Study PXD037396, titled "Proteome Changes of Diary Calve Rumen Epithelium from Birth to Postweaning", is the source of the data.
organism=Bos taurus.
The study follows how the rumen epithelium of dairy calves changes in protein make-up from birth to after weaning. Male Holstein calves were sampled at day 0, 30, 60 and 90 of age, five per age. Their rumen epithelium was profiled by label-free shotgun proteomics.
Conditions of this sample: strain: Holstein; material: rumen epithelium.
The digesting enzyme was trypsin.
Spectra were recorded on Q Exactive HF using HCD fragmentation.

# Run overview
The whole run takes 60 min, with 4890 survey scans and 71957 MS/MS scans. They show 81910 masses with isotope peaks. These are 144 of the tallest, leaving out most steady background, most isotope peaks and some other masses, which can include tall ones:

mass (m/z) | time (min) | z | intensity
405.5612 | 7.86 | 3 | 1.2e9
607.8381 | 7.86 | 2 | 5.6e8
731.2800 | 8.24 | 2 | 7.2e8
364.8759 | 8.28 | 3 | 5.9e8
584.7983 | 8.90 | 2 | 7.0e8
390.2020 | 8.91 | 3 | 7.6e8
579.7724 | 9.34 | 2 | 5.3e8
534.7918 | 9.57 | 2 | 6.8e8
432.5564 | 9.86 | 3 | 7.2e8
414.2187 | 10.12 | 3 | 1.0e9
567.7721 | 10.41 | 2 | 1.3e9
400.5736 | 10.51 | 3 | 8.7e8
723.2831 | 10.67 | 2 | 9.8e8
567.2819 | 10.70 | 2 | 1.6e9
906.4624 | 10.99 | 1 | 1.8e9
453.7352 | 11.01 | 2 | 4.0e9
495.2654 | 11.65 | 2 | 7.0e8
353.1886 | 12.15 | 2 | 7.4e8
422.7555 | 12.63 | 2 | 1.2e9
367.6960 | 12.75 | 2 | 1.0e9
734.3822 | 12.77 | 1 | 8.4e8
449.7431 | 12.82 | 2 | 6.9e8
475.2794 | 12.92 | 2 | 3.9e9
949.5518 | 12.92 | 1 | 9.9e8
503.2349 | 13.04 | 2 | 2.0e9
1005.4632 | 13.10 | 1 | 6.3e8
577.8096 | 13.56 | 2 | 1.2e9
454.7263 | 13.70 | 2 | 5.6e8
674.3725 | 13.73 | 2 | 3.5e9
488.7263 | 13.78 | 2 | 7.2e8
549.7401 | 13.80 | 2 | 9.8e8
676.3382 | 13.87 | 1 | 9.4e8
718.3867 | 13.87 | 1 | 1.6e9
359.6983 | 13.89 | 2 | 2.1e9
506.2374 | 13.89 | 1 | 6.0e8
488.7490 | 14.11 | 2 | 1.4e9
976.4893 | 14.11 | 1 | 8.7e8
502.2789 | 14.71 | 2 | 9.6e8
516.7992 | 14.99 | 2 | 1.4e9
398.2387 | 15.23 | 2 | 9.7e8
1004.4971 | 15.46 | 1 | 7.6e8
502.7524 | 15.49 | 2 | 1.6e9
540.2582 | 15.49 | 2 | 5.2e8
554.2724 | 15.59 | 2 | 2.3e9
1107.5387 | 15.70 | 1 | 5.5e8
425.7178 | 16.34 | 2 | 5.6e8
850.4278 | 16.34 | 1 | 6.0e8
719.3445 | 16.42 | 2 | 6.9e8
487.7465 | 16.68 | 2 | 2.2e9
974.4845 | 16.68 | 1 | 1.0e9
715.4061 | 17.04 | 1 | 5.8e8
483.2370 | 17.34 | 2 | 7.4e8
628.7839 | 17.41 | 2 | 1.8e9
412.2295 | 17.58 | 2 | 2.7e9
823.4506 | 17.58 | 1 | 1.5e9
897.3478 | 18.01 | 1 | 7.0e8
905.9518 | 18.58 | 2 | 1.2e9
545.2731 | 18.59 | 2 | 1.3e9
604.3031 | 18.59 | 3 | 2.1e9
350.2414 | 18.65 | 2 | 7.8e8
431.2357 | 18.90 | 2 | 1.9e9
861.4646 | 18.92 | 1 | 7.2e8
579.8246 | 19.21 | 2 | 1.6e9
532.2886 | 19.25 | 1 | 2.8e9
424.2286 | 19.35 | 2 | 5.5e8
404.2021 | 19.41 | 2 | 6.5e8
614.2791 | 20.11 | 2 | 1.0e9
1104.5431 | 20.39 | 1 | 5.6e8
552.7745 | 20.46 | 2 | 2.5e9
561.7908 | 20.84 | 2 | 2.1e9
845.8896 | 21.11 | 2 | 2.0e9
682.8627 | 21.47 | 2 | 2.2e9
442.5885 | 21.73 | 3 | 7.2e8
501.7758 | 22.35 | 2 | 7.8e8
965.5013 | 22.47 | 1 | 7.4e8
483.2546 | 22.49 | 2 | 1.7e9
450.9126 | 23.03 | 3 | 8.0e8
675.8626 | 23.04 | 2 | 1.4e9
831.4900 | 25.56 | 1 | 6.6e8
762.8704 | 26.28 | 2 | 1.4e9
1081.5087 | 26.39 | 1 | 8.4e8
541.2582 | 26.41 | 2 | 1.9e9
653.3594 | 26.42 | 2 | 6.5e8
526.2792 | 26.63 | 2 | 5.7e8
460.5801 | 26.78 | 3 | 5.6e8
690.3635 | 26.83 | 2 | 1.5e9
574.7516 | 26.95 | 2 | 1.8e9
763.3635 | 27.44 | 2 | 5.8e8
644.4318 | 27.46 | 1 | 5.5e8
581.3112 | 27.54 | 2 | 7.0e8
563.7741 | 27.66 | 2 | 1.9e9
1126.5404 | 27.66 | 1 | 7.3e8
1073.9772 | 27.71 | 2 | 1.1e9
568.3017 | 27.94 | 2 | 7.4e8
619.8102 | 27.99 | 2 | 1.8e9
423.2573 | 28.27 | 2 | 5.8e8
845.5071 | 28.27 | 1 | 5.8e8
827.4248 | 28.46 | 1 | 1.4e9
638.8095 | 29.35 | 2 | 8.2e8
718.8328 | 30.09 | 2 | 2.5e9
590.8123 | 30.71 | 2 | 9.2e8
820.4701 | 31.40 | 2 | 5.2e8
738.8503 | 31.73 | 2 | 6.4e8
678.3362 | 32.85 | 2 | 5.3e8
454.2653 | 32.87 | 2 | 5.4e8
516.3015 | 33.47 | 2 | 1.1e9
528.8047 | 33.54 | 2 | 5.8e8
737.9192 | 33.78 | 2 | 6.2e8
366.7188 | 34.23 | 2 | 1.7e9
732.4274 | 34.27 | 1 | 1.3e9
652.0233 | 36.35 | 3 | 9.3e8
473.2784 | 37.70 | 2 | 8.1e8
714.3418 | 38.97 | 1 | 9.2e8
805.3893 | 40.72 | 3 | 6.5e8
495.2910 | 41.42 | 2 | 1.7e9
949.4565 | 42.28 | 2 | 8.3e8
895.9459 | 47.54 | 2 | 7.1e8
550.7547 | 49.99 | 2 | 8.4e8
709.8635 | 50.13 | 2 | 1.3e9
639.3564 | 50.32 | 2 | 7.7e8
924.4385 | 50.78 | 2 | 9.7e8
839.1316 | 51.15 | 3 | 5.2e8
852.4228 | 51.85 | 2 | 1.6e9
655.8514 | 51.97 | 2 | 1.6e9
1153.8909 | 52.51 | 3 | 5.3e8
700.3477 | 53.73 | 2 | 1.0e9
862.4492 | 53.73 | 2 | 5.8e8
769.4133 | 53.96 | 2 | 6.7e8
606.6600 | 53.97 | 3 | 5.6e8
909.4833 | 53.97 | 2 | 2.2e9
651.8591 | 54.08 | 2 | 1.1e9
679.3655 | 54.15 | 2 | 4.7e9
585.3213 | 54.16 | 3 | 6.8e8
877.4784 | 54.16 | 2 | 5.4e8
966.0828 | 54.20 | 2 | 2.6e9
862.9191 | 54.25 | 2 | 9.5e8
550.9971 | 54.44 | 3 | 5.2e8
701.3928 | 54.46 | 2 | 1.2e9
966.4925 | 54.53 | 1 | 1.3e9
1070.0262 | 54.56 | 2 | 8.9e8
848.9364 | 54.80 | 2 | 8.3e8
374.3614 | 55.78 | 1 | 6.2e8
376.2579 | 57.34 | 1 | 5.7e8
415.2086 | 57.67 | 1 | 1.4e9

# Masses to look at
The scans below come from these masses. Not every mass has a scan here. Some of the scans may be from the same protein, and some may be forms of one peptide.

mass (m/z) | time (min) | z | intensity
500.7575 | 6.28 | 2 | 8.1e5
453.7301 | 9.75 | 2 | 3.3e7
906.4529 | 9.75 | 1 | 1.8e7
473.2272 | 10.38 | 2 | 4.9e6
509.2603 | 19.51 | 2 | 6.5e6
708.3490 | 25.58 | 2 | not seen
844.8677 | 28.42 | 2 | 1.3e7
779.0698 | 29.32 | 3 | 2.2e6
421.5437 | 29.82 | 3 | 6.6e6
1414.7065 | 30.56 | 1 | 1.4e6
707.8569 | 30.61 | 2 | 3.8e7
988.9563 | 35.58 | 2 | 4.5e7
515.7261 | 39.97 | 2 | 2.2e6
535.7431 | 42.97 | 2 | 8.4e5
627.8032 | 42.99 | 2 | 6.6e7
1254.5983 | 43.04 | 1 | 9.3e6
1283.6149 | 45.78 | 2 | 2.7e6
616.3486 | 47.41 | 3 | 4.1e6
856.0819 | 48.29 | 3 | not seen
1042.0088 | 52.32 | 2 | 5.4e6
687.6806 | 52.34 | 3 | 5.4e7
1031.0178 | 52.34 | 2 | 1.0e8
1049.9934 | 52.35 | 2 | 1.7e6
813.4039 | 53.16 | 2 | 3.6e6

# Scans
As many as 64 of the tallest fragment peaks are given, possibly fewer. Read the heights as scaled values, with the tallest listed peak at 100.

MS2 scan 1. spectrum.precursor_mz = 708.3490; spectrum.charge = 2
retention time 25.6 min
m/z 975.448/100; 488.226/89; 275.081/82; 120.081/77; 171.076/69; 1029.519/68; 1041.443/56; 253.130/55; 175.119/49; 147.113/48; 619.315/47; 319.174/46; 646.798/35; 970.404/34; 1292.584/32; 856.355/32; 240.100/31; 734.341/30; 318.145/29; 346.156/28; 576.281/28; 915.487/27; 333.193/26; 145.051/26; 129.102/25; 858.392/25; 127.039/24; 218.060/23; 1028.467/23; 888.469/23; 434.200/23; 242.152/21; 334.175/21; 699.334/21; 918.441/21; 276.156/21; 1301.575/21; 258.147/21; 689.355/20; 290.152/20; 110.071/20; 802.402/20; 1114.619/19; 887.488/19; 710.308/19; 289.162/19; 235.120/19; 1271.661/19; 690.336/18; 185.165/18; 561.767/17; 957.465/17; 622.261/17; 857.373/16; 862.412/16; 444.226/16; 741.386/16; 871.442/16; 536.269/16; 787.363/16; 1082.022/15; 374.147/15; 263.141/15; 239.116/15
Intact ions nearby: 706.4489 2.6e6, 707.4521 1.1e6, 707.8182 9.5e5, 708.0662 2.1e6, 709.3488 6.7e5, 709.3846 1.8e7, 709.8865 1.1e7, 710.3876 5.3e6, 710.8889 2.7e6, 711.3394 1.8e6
Ion assignments: y1 +K (147.113) | y2 +W (333.193) | y4 +N[Deamidated]Q (576.281) | y5 +L (689.355) | y7 +ND (918.441) | y1-H2O (129.102) | y3-NH3 (444.226) | y6-NH3 (787.363) | y8-H2O (1028.467) | b2-H2O (239.116) | b2-NH3 (240.100) | b6-NH3 (710.308) | precursor-H2O++ (699.334)
Ranking:
  QQIQNDLN[Deamidated]QWK (moderate, 65%)
  QQIQNDLNQ[Deamidated]WK (very weak, 10%)
  another sequence or form (very weak, 25%)
Same sequence; the site is what is uncertain.

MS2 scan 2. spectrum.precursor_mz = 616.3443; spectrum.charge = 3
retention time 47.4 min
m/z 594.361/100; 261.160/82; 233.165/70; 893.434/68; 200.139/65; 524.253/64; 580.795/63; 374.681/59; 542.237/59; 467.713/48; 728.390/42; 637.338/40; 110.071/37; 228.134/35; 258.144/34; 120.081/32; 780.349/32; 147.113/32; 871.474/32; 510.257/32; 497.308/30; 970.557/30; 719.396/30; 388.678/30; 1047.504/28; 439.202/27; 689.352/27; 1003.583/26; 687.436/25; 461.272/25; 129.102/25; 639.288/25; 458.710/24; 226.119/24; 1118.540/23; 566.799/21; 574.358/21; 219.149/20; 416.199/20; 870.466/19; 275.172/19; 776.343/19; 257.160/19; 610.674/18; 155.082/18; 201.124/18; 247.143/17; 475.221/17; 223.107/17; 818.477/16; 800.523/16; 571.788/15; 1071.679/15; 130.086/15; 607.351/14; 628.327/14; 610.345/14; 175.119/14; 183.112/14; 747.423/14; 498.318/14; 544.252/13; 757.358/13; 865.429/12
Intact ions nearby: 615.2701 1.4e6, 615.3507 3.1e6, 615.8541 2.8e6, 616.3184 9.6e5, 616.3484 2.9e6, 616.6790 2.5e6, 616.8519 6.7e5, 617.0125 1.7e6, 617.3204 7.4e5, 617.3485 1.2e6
Ion assignments: y1 +K (147.113) | y2 +Q (275.172) | y4 +SV (461.272) | y5 +L (574.358) | y6 +L (687.436) | y7 +L (800.523) | y10 +TGL (1071.679) | b4 (542.237) | b5 +P (639.288) | b6 +H (776.343) | b6++ (388.678) | b7++ +T (439.202) | b8++ +G (467.713) | b9 +L (1047.504) | b9++ (524.253) | b10++ +L (580.795) | b11++ +L (637.338) | y1-H2O (129.102) | y1-NH3 (130.086) | y2-H2O (257.160) | y2-NH3 (258.144) | b8-H2O++ (458.710) | b10-H2O++ (571.788) | b11-H2O++ (628.327) | b13-H2O++ (728.390) | precursor-H2O+++ (610.345) | precursor-NH3+++ (610.674) | internal LS-H2O (183.112) | internal VQ-CO (200.139) | internal LS (201.124) | internal VQ (228.134) | imm. H (110.071)
Ranking:
  C[Pyro-carbamidomethyl]RIEPHTGLLLLSVQK (moderate, 70%)
  another sequence or form (very weak, 30%)

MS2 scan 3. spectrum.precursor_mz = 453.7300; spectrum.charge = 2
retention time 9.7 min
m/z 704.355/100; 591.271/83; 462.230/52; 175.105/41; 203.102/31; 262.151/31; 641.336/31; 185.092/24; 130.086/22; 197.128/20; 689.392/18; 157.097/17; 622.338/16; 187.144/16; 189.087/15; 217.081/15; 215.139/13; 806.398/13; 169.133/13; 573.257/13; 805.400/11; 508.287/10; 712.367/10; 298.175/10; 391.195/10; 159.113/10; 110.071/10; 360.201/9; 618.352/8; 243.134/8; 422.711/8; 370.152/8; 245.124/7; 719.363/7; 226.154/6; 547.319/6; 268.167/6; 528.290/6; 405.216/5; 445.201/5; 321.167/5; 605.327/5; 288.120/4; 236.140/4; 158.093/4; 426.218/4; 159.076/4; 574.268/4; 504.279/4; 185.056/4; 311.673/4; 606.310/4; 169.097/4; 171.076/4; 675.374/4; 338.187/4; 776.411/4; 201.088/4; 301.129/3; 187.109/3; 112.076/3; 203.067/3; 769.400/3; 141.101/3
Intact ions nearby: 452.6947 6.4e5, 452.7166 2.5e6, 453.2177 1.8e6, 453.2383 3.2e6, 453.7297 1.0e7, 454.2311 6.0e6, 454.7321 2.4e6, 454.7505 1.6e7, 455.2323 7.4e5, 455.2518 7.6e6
Ion assignments: y2 +SR (262.151) | y3 +E (391.195) | y4 +A (462.230) | y5 +E (591.271) | y6 +L (704.355) | y7 +T (805.400) | b2 +TT (203.102) | y1-NH3 (158.093) | y2-NH3 (245.124) | y4-NH3 (445.201) | y5-H2O (573.257) | b2-H2O (185.092) | b3-H2O (298.175) | a2 (175.105) | internal TL-CO (187.144) | internal ES-CO (189.087) | internal TL-H2O (197.128) | internal EA (201.088) | internal TL (215.139) | internal ES (217.081) | internal LE (243.134) | internal AES (288.120)
Ranking:
  TTLEAESR (very strong, 99%)

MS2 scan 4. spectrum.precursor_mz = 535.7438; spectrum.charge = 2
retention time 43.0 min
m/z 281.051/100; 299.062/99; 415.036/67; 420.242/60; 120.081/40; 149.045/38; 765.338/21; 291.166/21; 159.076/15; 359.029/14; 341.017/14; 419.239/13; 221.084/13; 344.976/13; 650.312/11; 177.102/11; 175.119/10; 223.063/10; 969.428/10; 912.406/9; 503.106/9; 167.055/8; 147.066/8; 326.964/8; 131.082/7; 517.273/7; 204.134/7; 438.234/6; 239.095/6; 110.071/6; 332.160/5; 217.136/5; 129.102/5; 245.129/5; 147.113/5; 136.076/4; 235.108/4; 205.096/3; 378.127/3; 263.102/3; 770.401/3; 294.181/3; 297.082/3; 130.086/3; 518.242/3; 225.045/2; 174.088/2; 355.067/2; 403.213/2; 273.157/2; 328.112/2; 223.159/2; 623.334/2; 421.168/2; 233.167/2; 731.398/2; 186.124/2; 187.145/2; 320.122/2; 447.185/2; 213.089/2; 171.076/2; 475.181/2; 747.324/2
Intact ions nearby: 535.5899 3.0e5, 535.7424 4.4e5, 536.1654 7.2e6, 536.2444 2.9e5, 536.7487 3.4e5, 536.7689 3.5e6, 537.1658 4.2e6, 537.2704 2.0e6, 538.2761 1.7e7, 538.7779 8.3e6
Ion assignments: y1 +K (147.113) | y2 +G (204.134) | y3 +S (291.166) | y4 +F (438.234) | y6 +DP (650.312) | y7 +D (765.338) | y8 +F (912.406) | y9 +G (969.428) | b2 +TG (159.076) | b4 +FD (421.168) | y1-H2O (129.102) | y1-NH3 (130.086) | y2-H2O (186.124) | y3-H2O (273.157) | y5-H2O (517.273) | y7-H2O (747.324) | a2 (131.082) | internal GFD (320.122) | internal DDP (328.112) | internal PFS (332.160) | internal FDD (378.127) | internal DPFS (447.185) | internal FDDP (475.181) | imm. F (120.081)
Ranking:
  TGFDDPFSGK (very strong, 99%)

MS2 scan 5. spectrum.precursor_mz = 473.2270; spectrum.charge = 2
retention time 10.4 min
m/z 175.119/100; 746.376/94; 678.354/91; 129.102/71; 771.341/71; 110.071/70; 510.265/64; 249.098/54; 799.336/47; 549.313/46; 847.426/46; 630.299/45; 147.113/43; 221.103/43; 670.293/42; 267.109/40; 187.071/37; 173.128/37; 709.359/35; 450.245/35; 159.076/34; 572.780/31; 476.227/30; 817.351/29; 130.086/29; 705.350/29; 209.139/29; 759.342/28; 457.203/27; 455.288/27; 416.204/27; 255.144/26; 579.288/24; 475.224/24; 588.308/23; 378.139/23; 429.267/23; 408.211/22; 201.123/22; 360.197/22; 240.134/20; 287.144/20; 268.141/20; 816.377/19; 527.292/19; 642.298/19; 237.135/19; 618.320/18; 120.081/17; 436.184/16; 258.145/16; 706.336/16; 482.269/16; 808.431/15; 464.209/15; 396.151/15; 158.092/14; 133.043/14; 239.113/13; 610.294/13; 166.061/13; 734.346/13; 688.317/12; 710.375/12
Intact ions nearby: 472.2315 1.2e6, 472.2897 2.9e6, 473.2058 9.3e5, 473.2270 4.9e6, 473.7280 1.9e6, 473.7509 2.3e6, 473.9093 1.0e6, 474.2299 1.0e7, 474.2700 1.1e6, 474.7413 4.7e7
Ion assignments: y1 +K (147.113) | y3 +C[Carbamidomethyl]E (436.184) | b2 +[Gln->pyro-Glu]-QR (268.141) | b4 +LE (510.265) | b5 +C[Carbamidomethyl] (670.293) | b6 +E (799.336) | y1-H2O (129.102) | y1-NH3 (130.086) | y2-H2O (258.145) | a4 (482.269) | a5 (642.298) | a6 (771.341) | imm. C(cam) (133.043)
Ranking:
  [Gln->pyro-Glu]-QRLEC[Carbamidomethyl]EK (strong, 90%)
Further peaks fit a co-eluting peptide: VTGTLDANR, 2+, precursor 473.75. Ions: y1 (175.119) | b2 (201.123) | y3 (360.197) | y4 (475.224) | y5 (588.308) | y7 (746.376) | y8 (847.426)

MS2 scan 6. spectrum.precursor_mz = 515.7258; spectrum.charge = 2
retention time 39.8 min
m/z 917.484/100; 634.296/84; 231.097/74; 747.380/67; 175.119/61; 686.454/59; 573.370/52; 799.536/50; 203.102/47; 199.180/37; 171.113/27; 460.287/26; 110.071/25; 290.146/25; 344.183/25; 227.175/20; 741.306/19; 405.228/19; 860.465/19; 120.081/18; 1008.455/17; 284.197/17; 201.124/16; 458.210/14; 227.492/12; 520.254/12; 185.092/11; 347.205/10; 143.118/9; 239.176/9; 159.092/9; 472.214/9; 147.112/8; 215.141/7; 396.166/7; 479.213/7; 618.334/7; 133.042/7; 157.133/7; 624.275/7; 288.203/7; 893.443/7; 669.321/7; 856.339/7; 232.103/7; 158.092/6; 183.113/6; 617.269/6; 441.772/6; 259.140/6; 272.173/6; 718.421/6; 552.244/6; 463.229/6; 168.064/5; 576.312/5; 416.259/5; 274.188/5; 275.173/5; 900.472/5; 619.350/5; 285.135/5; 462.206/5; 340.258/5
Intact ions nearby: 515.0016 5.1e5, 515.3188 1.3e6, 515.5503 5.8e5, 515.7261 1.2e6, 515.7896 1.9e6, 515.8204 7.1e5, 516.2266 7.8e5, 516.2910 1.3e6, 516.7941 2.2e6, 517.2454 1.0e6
Ion assignments: y1 +R (175.119) | y2 +D (290.146) | y4 +FD (552.244) | y7++ +LID[Cation:Na] (458.210) | b4 (479.213) | b6 +FD (741.306) | b7 +D (856.339) | y1-NH3 (158.092) | a2 (201.124) | imm. F (120.081)
Ranking:
  DLIDFDDR and a sodium ion in place of a proton (+21.982 Da), position not fixed by the fragments (strong, 90%)

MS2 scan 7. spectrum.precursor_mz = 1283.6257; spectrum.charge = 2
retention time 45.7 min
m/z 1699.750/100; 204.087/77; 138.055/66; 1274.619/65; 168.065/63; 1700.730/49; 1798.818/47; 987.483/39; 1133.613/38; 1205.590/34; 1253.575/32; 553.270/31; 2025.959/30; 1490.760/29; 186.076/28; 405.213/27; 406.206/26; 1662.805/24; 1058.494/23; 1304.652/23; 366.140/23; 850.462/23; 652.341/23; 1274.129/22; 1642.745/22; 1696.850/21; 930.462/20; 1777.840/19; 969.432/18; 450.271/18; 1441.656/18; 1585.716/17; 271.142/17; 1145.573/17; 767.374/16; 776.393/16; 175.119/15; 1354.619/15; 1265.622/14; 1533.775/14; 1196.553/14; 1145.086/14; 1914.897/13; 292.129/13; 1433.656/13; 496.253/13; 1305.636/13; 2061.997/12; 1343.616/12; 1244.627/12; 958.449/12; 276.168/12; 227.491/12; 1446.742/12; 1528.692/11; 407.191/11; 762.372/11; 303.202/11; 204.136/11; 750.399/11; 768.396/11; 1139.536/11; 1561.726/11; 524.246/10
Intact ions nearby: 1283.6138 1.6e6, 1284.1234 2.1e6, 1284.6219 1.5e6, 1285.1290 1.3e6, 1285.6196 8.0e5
Ion assignments: y1 +R (175.119) | y4 +GSS (406.206) | y5 +F (553.270) | y6 +V (652.341) | y7 +D (767.374) | y9 +SD (969.432) | y11 +GL (1139.536) | y12 +G (1196.553) | y13 +G (1253.575) | y14 +T (1354.619) | y15 +S (1441.656) | y16 +S (1528.692) | y17 +G (1585.716) | y18 +G (1642.745) | y19 +G (1699.750) | y20 +V (1798.818) | y23 +GGI (2025.959) | b3 +NGV (271.142) | b10 (768.396) | b24 (1914.897) | b7-NH3 (524.246) | b10-H2O (750.399) | precursor-H2O++ (1274.619) | internal FGS (292.129)
Ranking:
  NGVGGGVGGIVGGGSSTGGGLSDDVFGSSR (strong, 90%)

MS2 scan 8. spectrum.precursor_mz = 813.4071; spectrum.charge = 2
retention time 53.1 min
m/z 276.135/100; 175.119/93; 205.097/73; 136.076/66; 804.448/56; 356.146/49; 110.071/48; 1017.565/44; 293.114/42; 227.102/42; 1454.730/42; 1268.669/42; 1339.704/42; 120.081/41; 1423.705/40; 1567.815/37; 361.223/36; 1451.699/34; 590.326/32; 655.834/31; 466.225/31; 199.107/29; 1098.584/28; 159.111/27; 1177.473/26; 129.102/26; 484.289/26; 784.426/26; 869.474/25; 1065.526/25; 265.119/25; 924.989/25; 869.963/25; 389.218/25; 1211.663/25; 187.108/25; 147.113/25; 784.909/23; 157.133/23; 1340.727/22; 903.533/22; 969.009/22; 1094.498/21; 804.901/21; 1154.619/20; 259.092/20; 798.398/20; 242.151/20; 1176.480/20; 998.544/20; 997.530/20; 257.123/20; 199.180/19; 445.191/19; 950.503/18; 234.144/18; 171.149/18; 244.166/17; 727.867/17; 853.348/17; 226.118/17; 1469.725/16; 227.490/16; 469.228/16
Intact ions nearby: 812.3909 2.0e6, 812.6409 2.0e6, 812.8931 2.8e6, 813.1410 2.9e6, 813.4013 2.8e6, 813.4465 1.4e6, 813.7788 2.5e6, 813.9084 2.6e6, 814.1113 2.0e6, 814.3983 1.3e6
Ion assignments: nothing assigned
Ranking: unassigned

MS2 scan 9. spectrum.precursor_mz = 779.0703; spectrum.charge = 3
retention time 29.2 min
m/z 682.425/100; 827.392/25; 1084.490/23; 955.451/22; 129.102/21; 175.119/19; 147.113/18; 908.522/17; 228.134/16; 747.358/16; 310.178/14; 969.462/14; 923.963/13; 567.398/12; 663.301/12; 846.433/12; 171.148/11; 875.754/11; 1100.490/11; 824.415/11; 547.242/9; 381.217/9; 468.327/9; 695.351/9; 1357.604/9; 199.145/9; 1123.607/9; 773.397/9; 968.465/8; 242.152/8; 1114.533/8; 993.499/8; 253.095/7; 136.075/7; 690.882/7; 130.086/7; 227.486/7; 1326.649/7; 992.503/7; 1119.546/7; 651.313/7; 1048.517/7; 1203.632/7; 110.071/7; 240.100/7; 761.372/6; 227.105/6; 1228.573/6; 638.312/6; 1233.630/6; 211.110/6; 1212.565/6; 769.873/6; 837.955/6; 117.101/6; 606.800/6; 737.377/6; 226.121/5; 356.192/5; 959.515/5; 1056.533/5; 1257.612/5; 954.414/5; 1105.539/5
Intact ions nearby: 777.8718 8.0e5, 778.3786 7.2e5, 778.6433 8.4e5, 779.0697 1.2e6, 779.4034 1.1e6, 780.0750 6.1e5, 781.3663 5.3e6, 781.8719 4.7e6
Ion assignments: y1 +K (147.113) | y2 +Y (310.178) | y3 +A (381.217) | y5 +QE (638.312) | y6 +V (737.377) | y7 +S (824.415) | y8 +M (955.451) | y9 +E (1084.490) | y10++ +K (606.800) | y11 +N (1326.649) | y14++ +PET (827.392) | b4 (468.327) | b5 +V (567.398) | b6 +D (682.425) | b8 +PE (908.522) | b10 +TN (1123.607) | b12++ +KE (690.882) | y1-H2O (129.102) | y1-NH3 (130.086) | y13-H2O++ (769.873) | precursor-NH3+++ (773.397) | internal VV-CO (171.148) | internal VV (199.145) | internal VQ (228.134) | imm. Y (136.075)
Ranking:
  RVVIVDPETNKEMSVQEAYK (very strong, 99%)

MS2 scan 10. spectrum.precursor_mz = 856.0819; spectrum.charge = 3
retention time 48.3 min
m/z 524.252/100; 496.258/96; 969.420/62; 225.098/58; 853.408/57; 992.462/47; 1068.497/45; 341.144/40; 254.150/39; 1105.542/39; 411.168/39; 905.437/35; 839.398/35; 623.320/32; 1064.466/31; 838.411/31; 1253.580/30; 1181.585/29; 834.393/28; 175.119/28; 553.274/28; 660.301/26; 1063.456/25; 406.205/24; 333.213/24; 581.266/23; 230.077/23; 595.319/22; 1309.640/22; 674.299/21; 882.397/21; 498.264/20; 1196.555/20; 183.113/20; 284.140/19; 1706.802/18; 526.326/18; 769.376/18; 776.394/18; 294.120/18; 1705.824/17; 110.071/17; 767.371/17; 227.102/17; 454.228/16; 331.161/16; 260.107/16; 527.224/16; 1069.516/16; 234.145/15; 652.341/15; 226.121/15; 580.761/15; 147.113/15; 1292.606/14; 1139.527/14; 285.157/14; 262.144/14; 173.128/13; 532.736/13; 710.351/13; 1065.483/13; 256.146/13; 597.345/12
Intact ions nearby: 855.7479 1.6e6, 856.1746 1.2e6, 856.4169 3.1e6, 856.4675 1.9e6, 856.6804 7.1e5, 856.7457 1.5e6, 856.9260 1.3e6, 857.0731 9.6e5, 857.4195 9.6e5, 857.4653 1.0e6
The same neutral mass as scan 7, in a different charge state, but 3 min later. Shared peaks include scan 7's y4, y5, y6, y7, y9, y11, y12 and y13.
Ion assignments: y1 +R (175.119) | y4 +GSS (406.205) | y5 +F (553.274) | y6 +V (652.341) | y7 +D (767.371) | y8 +D (882.397) | y9 +S (969.420) | y11 +GL (1139.527) | y12 +G (1196.555) | y13 +G (1253.580) | y10-NH3 (1065.483) | b7-NH3 (524.252) | b8-NH3 (581.266) | internal GGGL (285.157)
Ranking:
  NGVGGGVGGIVGGGSSTGGGLSDDVFGSSR (strong, 90%)
Further peaks fit a co-eluting peptide: VTAMQLYEC[Carbamidomethyl]QLIDK, 2+, precursor 856.43. Ions: y1 (147.113) | y6 (776.394) | y7 (905.437) | y8 (1068.497) | y9 (1181.585) | y10 (1309.640)

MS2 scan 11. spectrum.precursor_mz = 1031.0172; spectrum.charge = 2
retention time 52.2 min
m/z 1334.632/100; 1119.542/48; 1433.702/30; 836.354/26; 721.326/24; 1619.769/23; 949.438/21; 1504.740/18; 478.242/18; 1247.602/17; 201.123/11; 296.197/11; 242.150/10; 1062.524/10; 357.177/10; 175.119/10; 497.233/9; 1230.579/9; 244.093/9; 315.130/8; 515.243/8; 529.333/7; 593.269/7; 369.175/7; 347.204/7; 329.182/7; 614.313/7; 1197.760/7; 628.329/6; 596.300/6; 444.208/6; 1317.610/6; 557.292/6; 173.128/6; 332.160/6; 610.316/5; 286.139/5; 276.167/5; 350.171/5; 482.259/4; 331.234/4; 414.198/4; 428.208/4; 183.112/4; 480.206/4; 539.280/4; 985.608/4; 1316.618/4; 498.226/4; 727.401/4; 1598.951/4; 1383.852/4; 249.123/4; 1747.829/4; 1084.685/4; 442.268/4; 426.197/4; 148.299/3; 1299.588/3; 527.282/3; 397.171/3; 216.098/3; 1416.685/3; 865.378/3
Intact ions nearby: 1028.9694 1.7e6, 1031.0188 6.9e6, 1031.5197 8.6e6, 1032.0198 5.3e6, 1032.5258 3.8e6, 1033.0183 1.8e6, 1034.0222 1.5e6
Ion assignments: y1 +R (175.119) | y2 +T (276.167) | y3 +A (347.204) | y4 +M (478.242) | y5 +D (593.269) | y6 +Q (721.326) | y7 +D (836.354) | y8 +I (949.438) | y9 +L (1062.524) | y10 +G (1119.542) | y11 +Q (1247.602) | y12 +S (1334.632) | y13 +V (1433.702) | y14 +A (1504.740) | y15 +D (1619.769) | y16 +Q (1747.829) | b2 +LS (201.123) | b4 +LQ (442.268) | b5 +D (557.292) | b6 +A (628.329) | b7 +V (727.401) | y11-NH3 (1230.579) | y12-H2O (1316.618) | y12-NH3 (1317.610) | y13-NH3 (1416.685) | b2-H2O (183.112) | b3-H2O (296.197) | b5-H2O (539.280) | b6-H2O (610.316) | a2 (173.128) | internal SQ (216.098) | internal LQ (242.150) | internal QD (244.093) | internal DAV (286.139) | internal QDA (315.130) | internal SLQ (329.182) | internal LQD (357.177) | internal QDAV (414.198) | internal SLQD (444.208)
Ranking:
  LSLQDAVSQGLIDQDMATR (very strong, 99%)

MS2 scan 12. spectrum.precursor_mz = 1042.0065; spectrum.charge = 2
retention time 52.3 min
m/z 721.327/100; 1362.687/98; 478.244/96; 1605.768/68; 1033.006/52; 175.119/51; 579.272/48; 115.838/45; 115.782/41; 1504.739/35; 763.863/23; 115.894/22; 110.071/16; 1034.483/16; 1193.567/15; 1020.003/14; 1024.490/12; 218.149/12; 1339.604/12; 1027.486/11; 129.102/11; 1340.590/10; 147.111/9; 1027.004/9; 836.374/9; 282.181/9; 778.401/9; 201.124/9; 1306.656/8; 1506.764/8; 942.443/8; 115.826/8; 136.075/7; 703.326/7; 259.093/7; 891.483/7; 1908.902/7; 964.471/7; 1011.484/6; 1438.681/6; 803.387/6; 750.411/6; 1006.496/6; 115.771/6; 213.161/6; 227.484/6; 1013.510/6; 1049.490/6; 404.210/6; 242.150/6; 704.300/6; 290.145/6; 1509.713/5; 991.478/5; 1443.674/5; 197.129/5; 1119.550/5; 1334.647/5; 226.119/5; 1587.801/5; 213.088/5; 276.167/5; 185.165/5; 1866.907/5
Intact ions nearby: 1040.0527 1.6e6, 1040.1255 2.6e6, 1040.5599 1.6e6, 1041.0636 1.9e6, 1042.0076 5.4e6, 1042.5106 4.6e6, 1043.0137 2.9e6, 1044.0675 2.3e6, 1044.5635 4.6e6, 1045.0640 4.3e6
Ion assignments: y1 +R (175.119) | y2 +T (276.167) | y4 +MA (478.244) | y6 +QD (721.327) | y10 (1119.550) | y12 +SQ (1334.647) | y14 +AV (1504.739) | b2 +LS (201.124) | b5 +LQD[Cation:Na] (579.272) | b9 (964.471) | b13 (1362.687) | b15 +QD (1605.768) | b18 +MAT (1908.902) | y6-H2O (703.326) | y6-NH3 (704.300) | precursor-H2O++ (1033.006) | internal LQ (242.150)
Ranking:
  LSLQDAVSQGLIDQDMATR with a sodium ion in place of a proton (+21.982 Da) (unlocalised) (weak, 40%)
  another sequence or form (weak, 60%)

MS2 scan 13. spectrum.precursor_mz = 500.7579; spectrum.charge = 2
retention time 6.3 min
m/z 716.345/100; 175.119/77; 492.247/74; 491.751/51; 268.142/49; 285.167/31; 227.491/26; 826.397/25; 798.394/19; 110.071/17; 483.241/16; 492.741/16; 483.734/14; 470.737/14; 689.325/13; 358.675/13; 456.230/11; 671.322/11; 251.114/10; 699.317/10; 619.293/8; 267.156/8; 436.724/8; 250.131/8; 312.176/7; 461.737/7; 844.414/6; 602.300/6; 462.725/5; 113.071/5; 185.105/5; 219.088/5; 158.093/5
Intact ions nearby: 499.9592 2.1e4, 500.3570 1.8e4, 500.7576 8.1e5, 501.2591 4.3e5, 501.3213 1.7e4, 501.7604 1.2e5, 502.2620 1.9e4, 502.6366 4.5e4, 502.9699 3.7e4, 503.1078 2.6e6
Ion assignments: y1 +R (175.119) | y2 +H (312.176) | y4 +GS (456.230) | y5 +Y (619.293) | y6 +P (716.345) | y6++ (358.675) | y7++ +R (436.724) | b2 +QR (285.167) | b5 +PYG (602.300) | b6 +S (689.325) | b7 +H (826.397) | y1-NH3 (158.093) | y6-NH3 (699.317) | b2-H2O (267.156) | b2-NH3 (268.142) | b6-H2O (671.322) | a7 (798.394) | precursor-H2O++ (491.751) | precursor-NH3++ (492.247) | imm. H (110.071)
Ranking:
  QRPYGSHR (very strong, 99%)

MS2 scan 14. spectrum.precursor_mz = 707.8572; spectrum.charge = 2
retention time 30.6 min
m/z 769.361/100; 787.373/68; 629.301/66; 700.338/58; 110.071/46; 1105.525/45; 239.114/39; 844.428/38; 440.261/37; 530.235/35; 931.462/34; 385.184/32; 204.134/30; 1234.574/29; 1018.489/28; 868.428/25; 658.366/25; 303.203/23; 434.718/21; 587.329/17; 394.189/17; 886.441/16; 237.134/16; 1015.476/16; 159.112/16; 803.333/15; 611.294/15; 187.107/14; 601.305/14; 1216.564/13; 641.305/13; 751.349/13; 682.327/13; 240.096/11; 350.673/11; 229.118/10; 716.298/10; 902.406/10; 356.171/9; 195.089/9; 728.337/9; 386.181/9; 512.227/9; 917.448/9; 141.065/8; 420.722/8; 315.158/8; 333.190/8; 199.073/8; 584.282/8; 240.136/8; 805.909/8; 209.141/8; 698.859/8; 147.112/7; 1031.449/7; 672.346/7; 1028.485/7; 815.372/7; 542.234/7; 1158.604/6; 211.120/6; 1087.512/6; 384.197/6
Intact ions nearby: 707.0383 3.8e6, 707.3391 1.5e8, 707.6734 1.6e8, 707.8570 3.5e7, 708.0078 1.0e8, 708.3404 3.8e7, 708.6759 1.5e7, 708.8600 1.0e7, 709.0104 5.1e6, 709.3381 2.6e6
Ion assignments: y1 +K (147.112) | y2 +W (333.190) | y7 (917.448) | y9 +IQ (1158.604) | y8-NH3 (1028.485) | b2-H2O (239.114) | b2-NH3 (240.096) | precursor-H2O++ (698.859)
Ranking:
  QQIQNDLNQWK (strong, 90%)
Further peaks fit a co-eluting peptide: HTFSGVASVESSSGEAFHVGK, 3+, precursor 707.34. Ions: y2 (204.134) | y3 (303.203) | b3 (386.181) | y4 (440.261) | b5 (530.235) | y5 (587.329) | b6 (629.301) | y6 (658.366) | b7 (700.338) | b8 (787.373) | y8 (844.428) | b9 (886.441) | y9 (931.462) | y10 (1018.489) | y11 (1105.525) | y12 (1234.574)

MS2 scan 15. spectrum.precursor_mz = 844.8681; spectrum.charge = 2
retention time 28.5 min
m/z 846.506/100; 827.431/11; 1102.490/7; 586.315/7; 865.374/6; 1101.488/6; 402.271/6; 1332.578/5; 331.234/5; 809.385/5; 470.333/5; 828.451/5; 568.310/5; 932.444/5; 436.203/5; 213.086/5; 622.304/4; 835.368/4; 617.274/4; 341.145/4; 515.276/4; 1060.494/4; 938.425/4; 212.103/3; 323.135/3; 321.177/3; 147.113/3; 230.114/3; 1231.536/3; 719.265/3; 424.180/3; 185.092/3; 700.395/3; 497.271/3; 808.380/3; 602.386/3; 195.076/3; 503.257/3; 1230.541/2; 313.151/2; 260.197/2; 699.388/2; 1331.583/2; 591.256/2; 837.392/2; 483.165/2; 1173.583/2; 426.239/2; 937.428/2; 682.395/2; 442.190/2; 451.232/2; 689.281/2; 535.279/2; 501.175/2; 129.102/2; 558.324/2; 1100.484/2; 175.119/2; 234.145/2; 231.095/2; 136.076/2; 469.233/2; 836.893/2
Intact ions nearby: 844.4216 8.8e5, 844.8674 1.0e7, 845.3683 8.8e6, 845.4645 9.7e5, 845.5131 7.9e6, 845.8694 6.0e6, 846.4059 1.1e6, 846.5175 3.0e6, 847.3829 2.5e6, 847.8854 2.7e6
Ion assignments: y1 +K (147.113) | y2 +S (234.145) | y3 +S (321.177) | y4 +D (436.203) | y5 +V (535.279) | y6 +S (622.304) | y7 +W (808.380) | y8 +E (937.428) | y9 +Y (1100.484) | b2 +ET (231.095) | y1-H2O (129.102) | b2-H2O (213.086) | b3-H2O (341.145) | b4-H2O (442.190) | imm. Y (136.076)
Ranking:
  ETQTEYEWSVDSSK (strong, 90%)

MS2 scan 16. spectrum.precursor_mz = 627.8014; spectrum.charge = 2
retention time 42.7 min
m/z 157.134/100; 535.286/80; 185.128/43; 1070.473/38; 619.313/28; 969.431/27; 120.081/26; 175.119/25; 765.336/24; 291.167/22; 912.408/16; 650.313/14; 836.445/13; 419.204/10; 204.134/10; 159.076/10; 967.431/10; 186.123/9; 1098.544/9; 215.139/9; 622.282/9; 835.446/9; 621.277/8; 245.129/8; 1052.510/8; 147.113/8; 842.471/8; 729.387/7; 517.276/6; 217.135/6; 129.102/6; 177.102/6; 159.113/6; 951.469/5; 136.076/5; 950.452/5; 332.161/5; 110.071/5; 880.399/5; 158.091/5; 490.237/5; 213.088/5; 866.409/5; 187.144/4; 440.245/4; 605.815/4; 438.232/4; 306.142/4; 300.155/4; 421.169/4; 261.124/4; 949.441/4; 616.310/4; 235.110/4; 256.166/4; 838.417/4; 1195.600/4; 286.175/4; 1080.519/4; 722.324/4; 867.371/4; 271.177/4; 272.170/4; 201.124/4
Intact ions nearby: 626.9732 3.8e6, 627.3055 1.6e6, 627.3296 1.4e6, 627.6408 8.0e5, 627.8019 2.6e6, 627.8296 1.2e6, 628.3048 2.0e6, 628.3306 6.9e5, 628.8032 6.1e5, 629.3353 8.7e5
Relative to scan 4, this peptide measures about 184.12 Da heavier. The two peak together, so the shorter may have broken off the longer in the ion source. Recurring here: scan 4's y1, y2, y3, y4, y6, y7, y8 and y9.
Ion assignments: y1 +K (147.113) | y2 +G (204.134) | y3 +S (291.167) | y4 +F (438.232) | y5 +P (535.286) | y6 +D (650.313) | y7 +D (765.336) | y8 +F (912.408) | y9 +G (969.431) | y10 +T (1070.473) | b2 +AI (185.128) | b3 +T (286.175) | y1-H2O (129.102) | y2-H2O (186.123) | y5-H2O (517.276) | a2 (157.134) | internal TG (159.076) | internal IT-CO (187.144) | internal DP (213.088) | internal IT (215.139) | internal PF-CO (217.135) | internal PF (245.129) | internal TGF (306.142) | internal PFS (332.161) | internal TGFD (421.169) | imm. F (120.081)
Ranking:
  AITGFDDPFSGK (very strong, 99%)
Further peaks fit a co-eluting peptide: RFDAMPFTLR, 2+, precursor 627.33. Ions: y1 (175.119) | b3 (419.204) | b4 (490.237) | b5 (621.277) | y7 (835.446)

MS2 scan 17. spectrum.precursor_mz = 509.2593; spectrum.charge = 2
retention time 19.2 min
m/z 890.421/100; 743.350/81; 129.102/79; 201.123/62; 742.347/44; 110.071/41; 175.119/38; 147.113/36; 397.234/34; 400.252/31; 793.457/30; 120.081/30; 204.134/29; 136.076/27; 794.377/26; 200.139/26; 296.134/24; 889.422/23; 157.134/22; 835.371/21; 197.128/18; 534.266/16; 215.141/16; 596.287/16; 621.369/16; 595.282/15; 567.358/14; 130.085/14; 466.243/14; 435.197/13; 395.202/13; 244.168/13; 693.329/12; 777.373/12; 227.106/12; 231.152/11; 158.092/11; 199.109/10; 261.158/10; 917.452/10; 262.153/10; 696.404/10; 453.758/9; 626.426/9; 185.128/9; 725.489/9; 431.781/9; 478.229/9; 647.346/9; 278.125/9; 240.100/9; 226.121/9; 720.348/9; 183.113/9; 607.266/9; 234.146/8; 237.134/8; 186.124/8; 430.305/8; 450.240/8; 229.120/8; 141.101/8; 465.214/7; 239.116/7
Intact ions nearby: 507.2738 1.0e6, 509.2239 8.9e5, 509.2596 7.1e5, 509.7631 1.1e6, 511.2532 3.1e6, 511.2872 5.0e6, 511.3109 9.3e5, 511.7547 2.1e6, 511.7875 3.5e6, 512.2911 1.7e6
Ion assignments: y1 +R (175.119) | y3 +QY (466.243) | y4 +E (595.282) | y5 +F (742.347) | y6 +F (889.422) | y1-NH3 (158.092) | b4-H2O (534.266) | imm. F (120.081) | imm. Y (136.076)
Ranking:
  KFFEQYR (very strong, 99%)

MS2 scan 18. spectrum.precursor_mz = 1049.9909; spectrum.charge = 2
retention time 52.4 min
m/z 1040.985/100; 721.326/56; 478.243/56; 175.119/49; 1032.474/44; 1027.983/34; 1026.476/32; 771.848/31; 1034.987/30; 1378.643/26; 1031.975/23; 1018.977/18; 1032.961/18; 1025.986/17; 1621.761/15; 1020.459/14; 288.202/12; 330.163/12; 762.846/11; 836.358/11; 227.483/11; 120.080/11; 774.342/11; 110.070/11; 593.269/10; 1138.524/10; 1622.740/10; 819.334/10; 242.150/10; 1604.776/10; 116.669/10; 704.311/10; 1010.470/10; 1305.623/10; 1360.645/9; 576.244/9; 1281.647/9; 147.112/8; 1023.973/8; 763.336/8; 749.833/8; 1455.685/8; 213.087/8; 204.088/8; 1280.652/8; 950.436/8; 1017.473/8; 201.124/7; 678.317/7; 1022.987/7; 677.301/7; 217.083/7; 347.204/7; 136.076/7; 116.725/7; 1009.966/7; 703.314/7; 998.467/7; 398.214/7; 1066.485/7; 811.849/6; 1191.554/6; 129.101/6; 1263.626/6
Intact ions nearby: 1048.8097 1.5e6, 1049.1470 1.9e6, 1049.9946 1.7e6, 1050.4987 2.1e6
Ion assignments: y1 +R (175.119) | y3 +AT (347.204) | y4 +M (478.243) | y5 +D (593.269) | y6 +Q (721.326) | y7 +D (836.358) | b2 +LS (201.124) | b12 (1263.626) | b13 +D (1378.643) | b15 +QD (1621.761) | y5-NH3 (576.244) | y6-H2O (703.314) | y6-NH3 (704.311) | y7-NH3 (819.334) | b13-H2O (1360.645) | precursor-H2O++ (1040.985)
Ranking:
  LSLQDAVSQGLIDQDMATR plus a calcium ion in place of two protons (+37.947 Da), site not determined (weak, 40%)
  another sequence or form (weak, 60%)

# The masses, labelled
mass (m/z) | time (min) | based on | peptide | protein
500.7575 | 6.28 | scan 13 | QRPYGSHR | DSP
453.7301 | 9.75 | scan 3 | TTLEAESR | DSP
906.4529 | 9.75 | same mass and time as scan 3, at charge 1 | TTLEAESR | DSP
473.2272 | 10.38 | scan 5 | [Gln->pyro-Glu]-QRLEC[Carbamidomethyl]EK | DSP
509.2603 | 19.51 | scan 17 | KFFEQYR | DSP
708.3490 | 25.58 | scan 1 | QQIQNDLN[Deamidated]QWK (uncertain) | DSP, if the peptide is right
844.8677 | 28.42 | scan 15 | ETQTEYEWSVDSSK | DSP
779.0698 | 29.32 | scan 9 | RVVIVDPETNKEMSVQEAYK | DSP
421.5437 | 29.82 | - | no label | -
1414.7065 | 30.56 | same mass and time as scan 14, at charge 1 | QQIQNDLNQWK | DSP
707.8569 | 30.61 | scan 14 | QQIQNDLNQWK | DSP
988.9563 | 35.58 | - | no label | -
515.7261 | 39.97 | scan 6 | DLIDFDDR with a sodium ion in place of a proton (+21.982 Da) (unlocalised) | DSP
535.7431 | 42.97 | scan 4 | TGFDDPFSGK | DSP
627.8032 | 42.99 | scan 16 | AITGFDDPFSGK | DSP
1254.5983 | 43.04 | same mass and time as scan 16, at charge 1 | AITGFDDPFSGK | DSP
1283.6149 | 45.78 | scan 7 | NGVGGGVGGIVGGGSSTGGGLSDDVFGSSR | DSP
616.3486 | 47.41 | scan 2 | C[Pyro-carbamidomethyl]RIEPHTGLLLLSVQK (uncertain) | DSP, if the peptide is right
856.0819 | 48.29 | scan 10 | NGVGGGVGGIVGGGSSTGGGLSDDVFGSSR | DSP
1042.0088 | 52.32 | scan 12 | LSLQDAVSQGLIDQDMATR, carrying a sodium ion in place of a proton (+21.982 Da) at an undetermined site (only a guess) | DSP, if the peptide is right
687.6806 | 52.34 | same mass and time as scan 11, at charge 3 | LSLQDAVSQGLIDQDMATR | DSP
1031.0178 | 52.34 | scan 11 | LSLQDAVSQGLIDQDMATR | DSP
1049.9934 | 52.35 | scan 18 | LSLQDAVSQGLIDQDMATR plus a calcium ion in place of two protons (+37.947 Da), site not determined (only a guess) | DSP, if the peptide is right
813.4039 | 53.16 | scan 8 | no label | -

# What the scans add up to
- Scans 3, 4, 5, 6, 7, 9, 10, 11, 13, 14, 15, 16 and 17: 12 peptides of Desmoplakin (DSP, E1BKT9). These scans cover residues 1851-1858, 1861-1878, 1954-1975, 2086-2093, 2102-2113, 2475-2494, 2552-2558, 2575-2604 and 2687-2705 of its 2889 residues. Scans 1, 2, 12 and 18 may belong here too.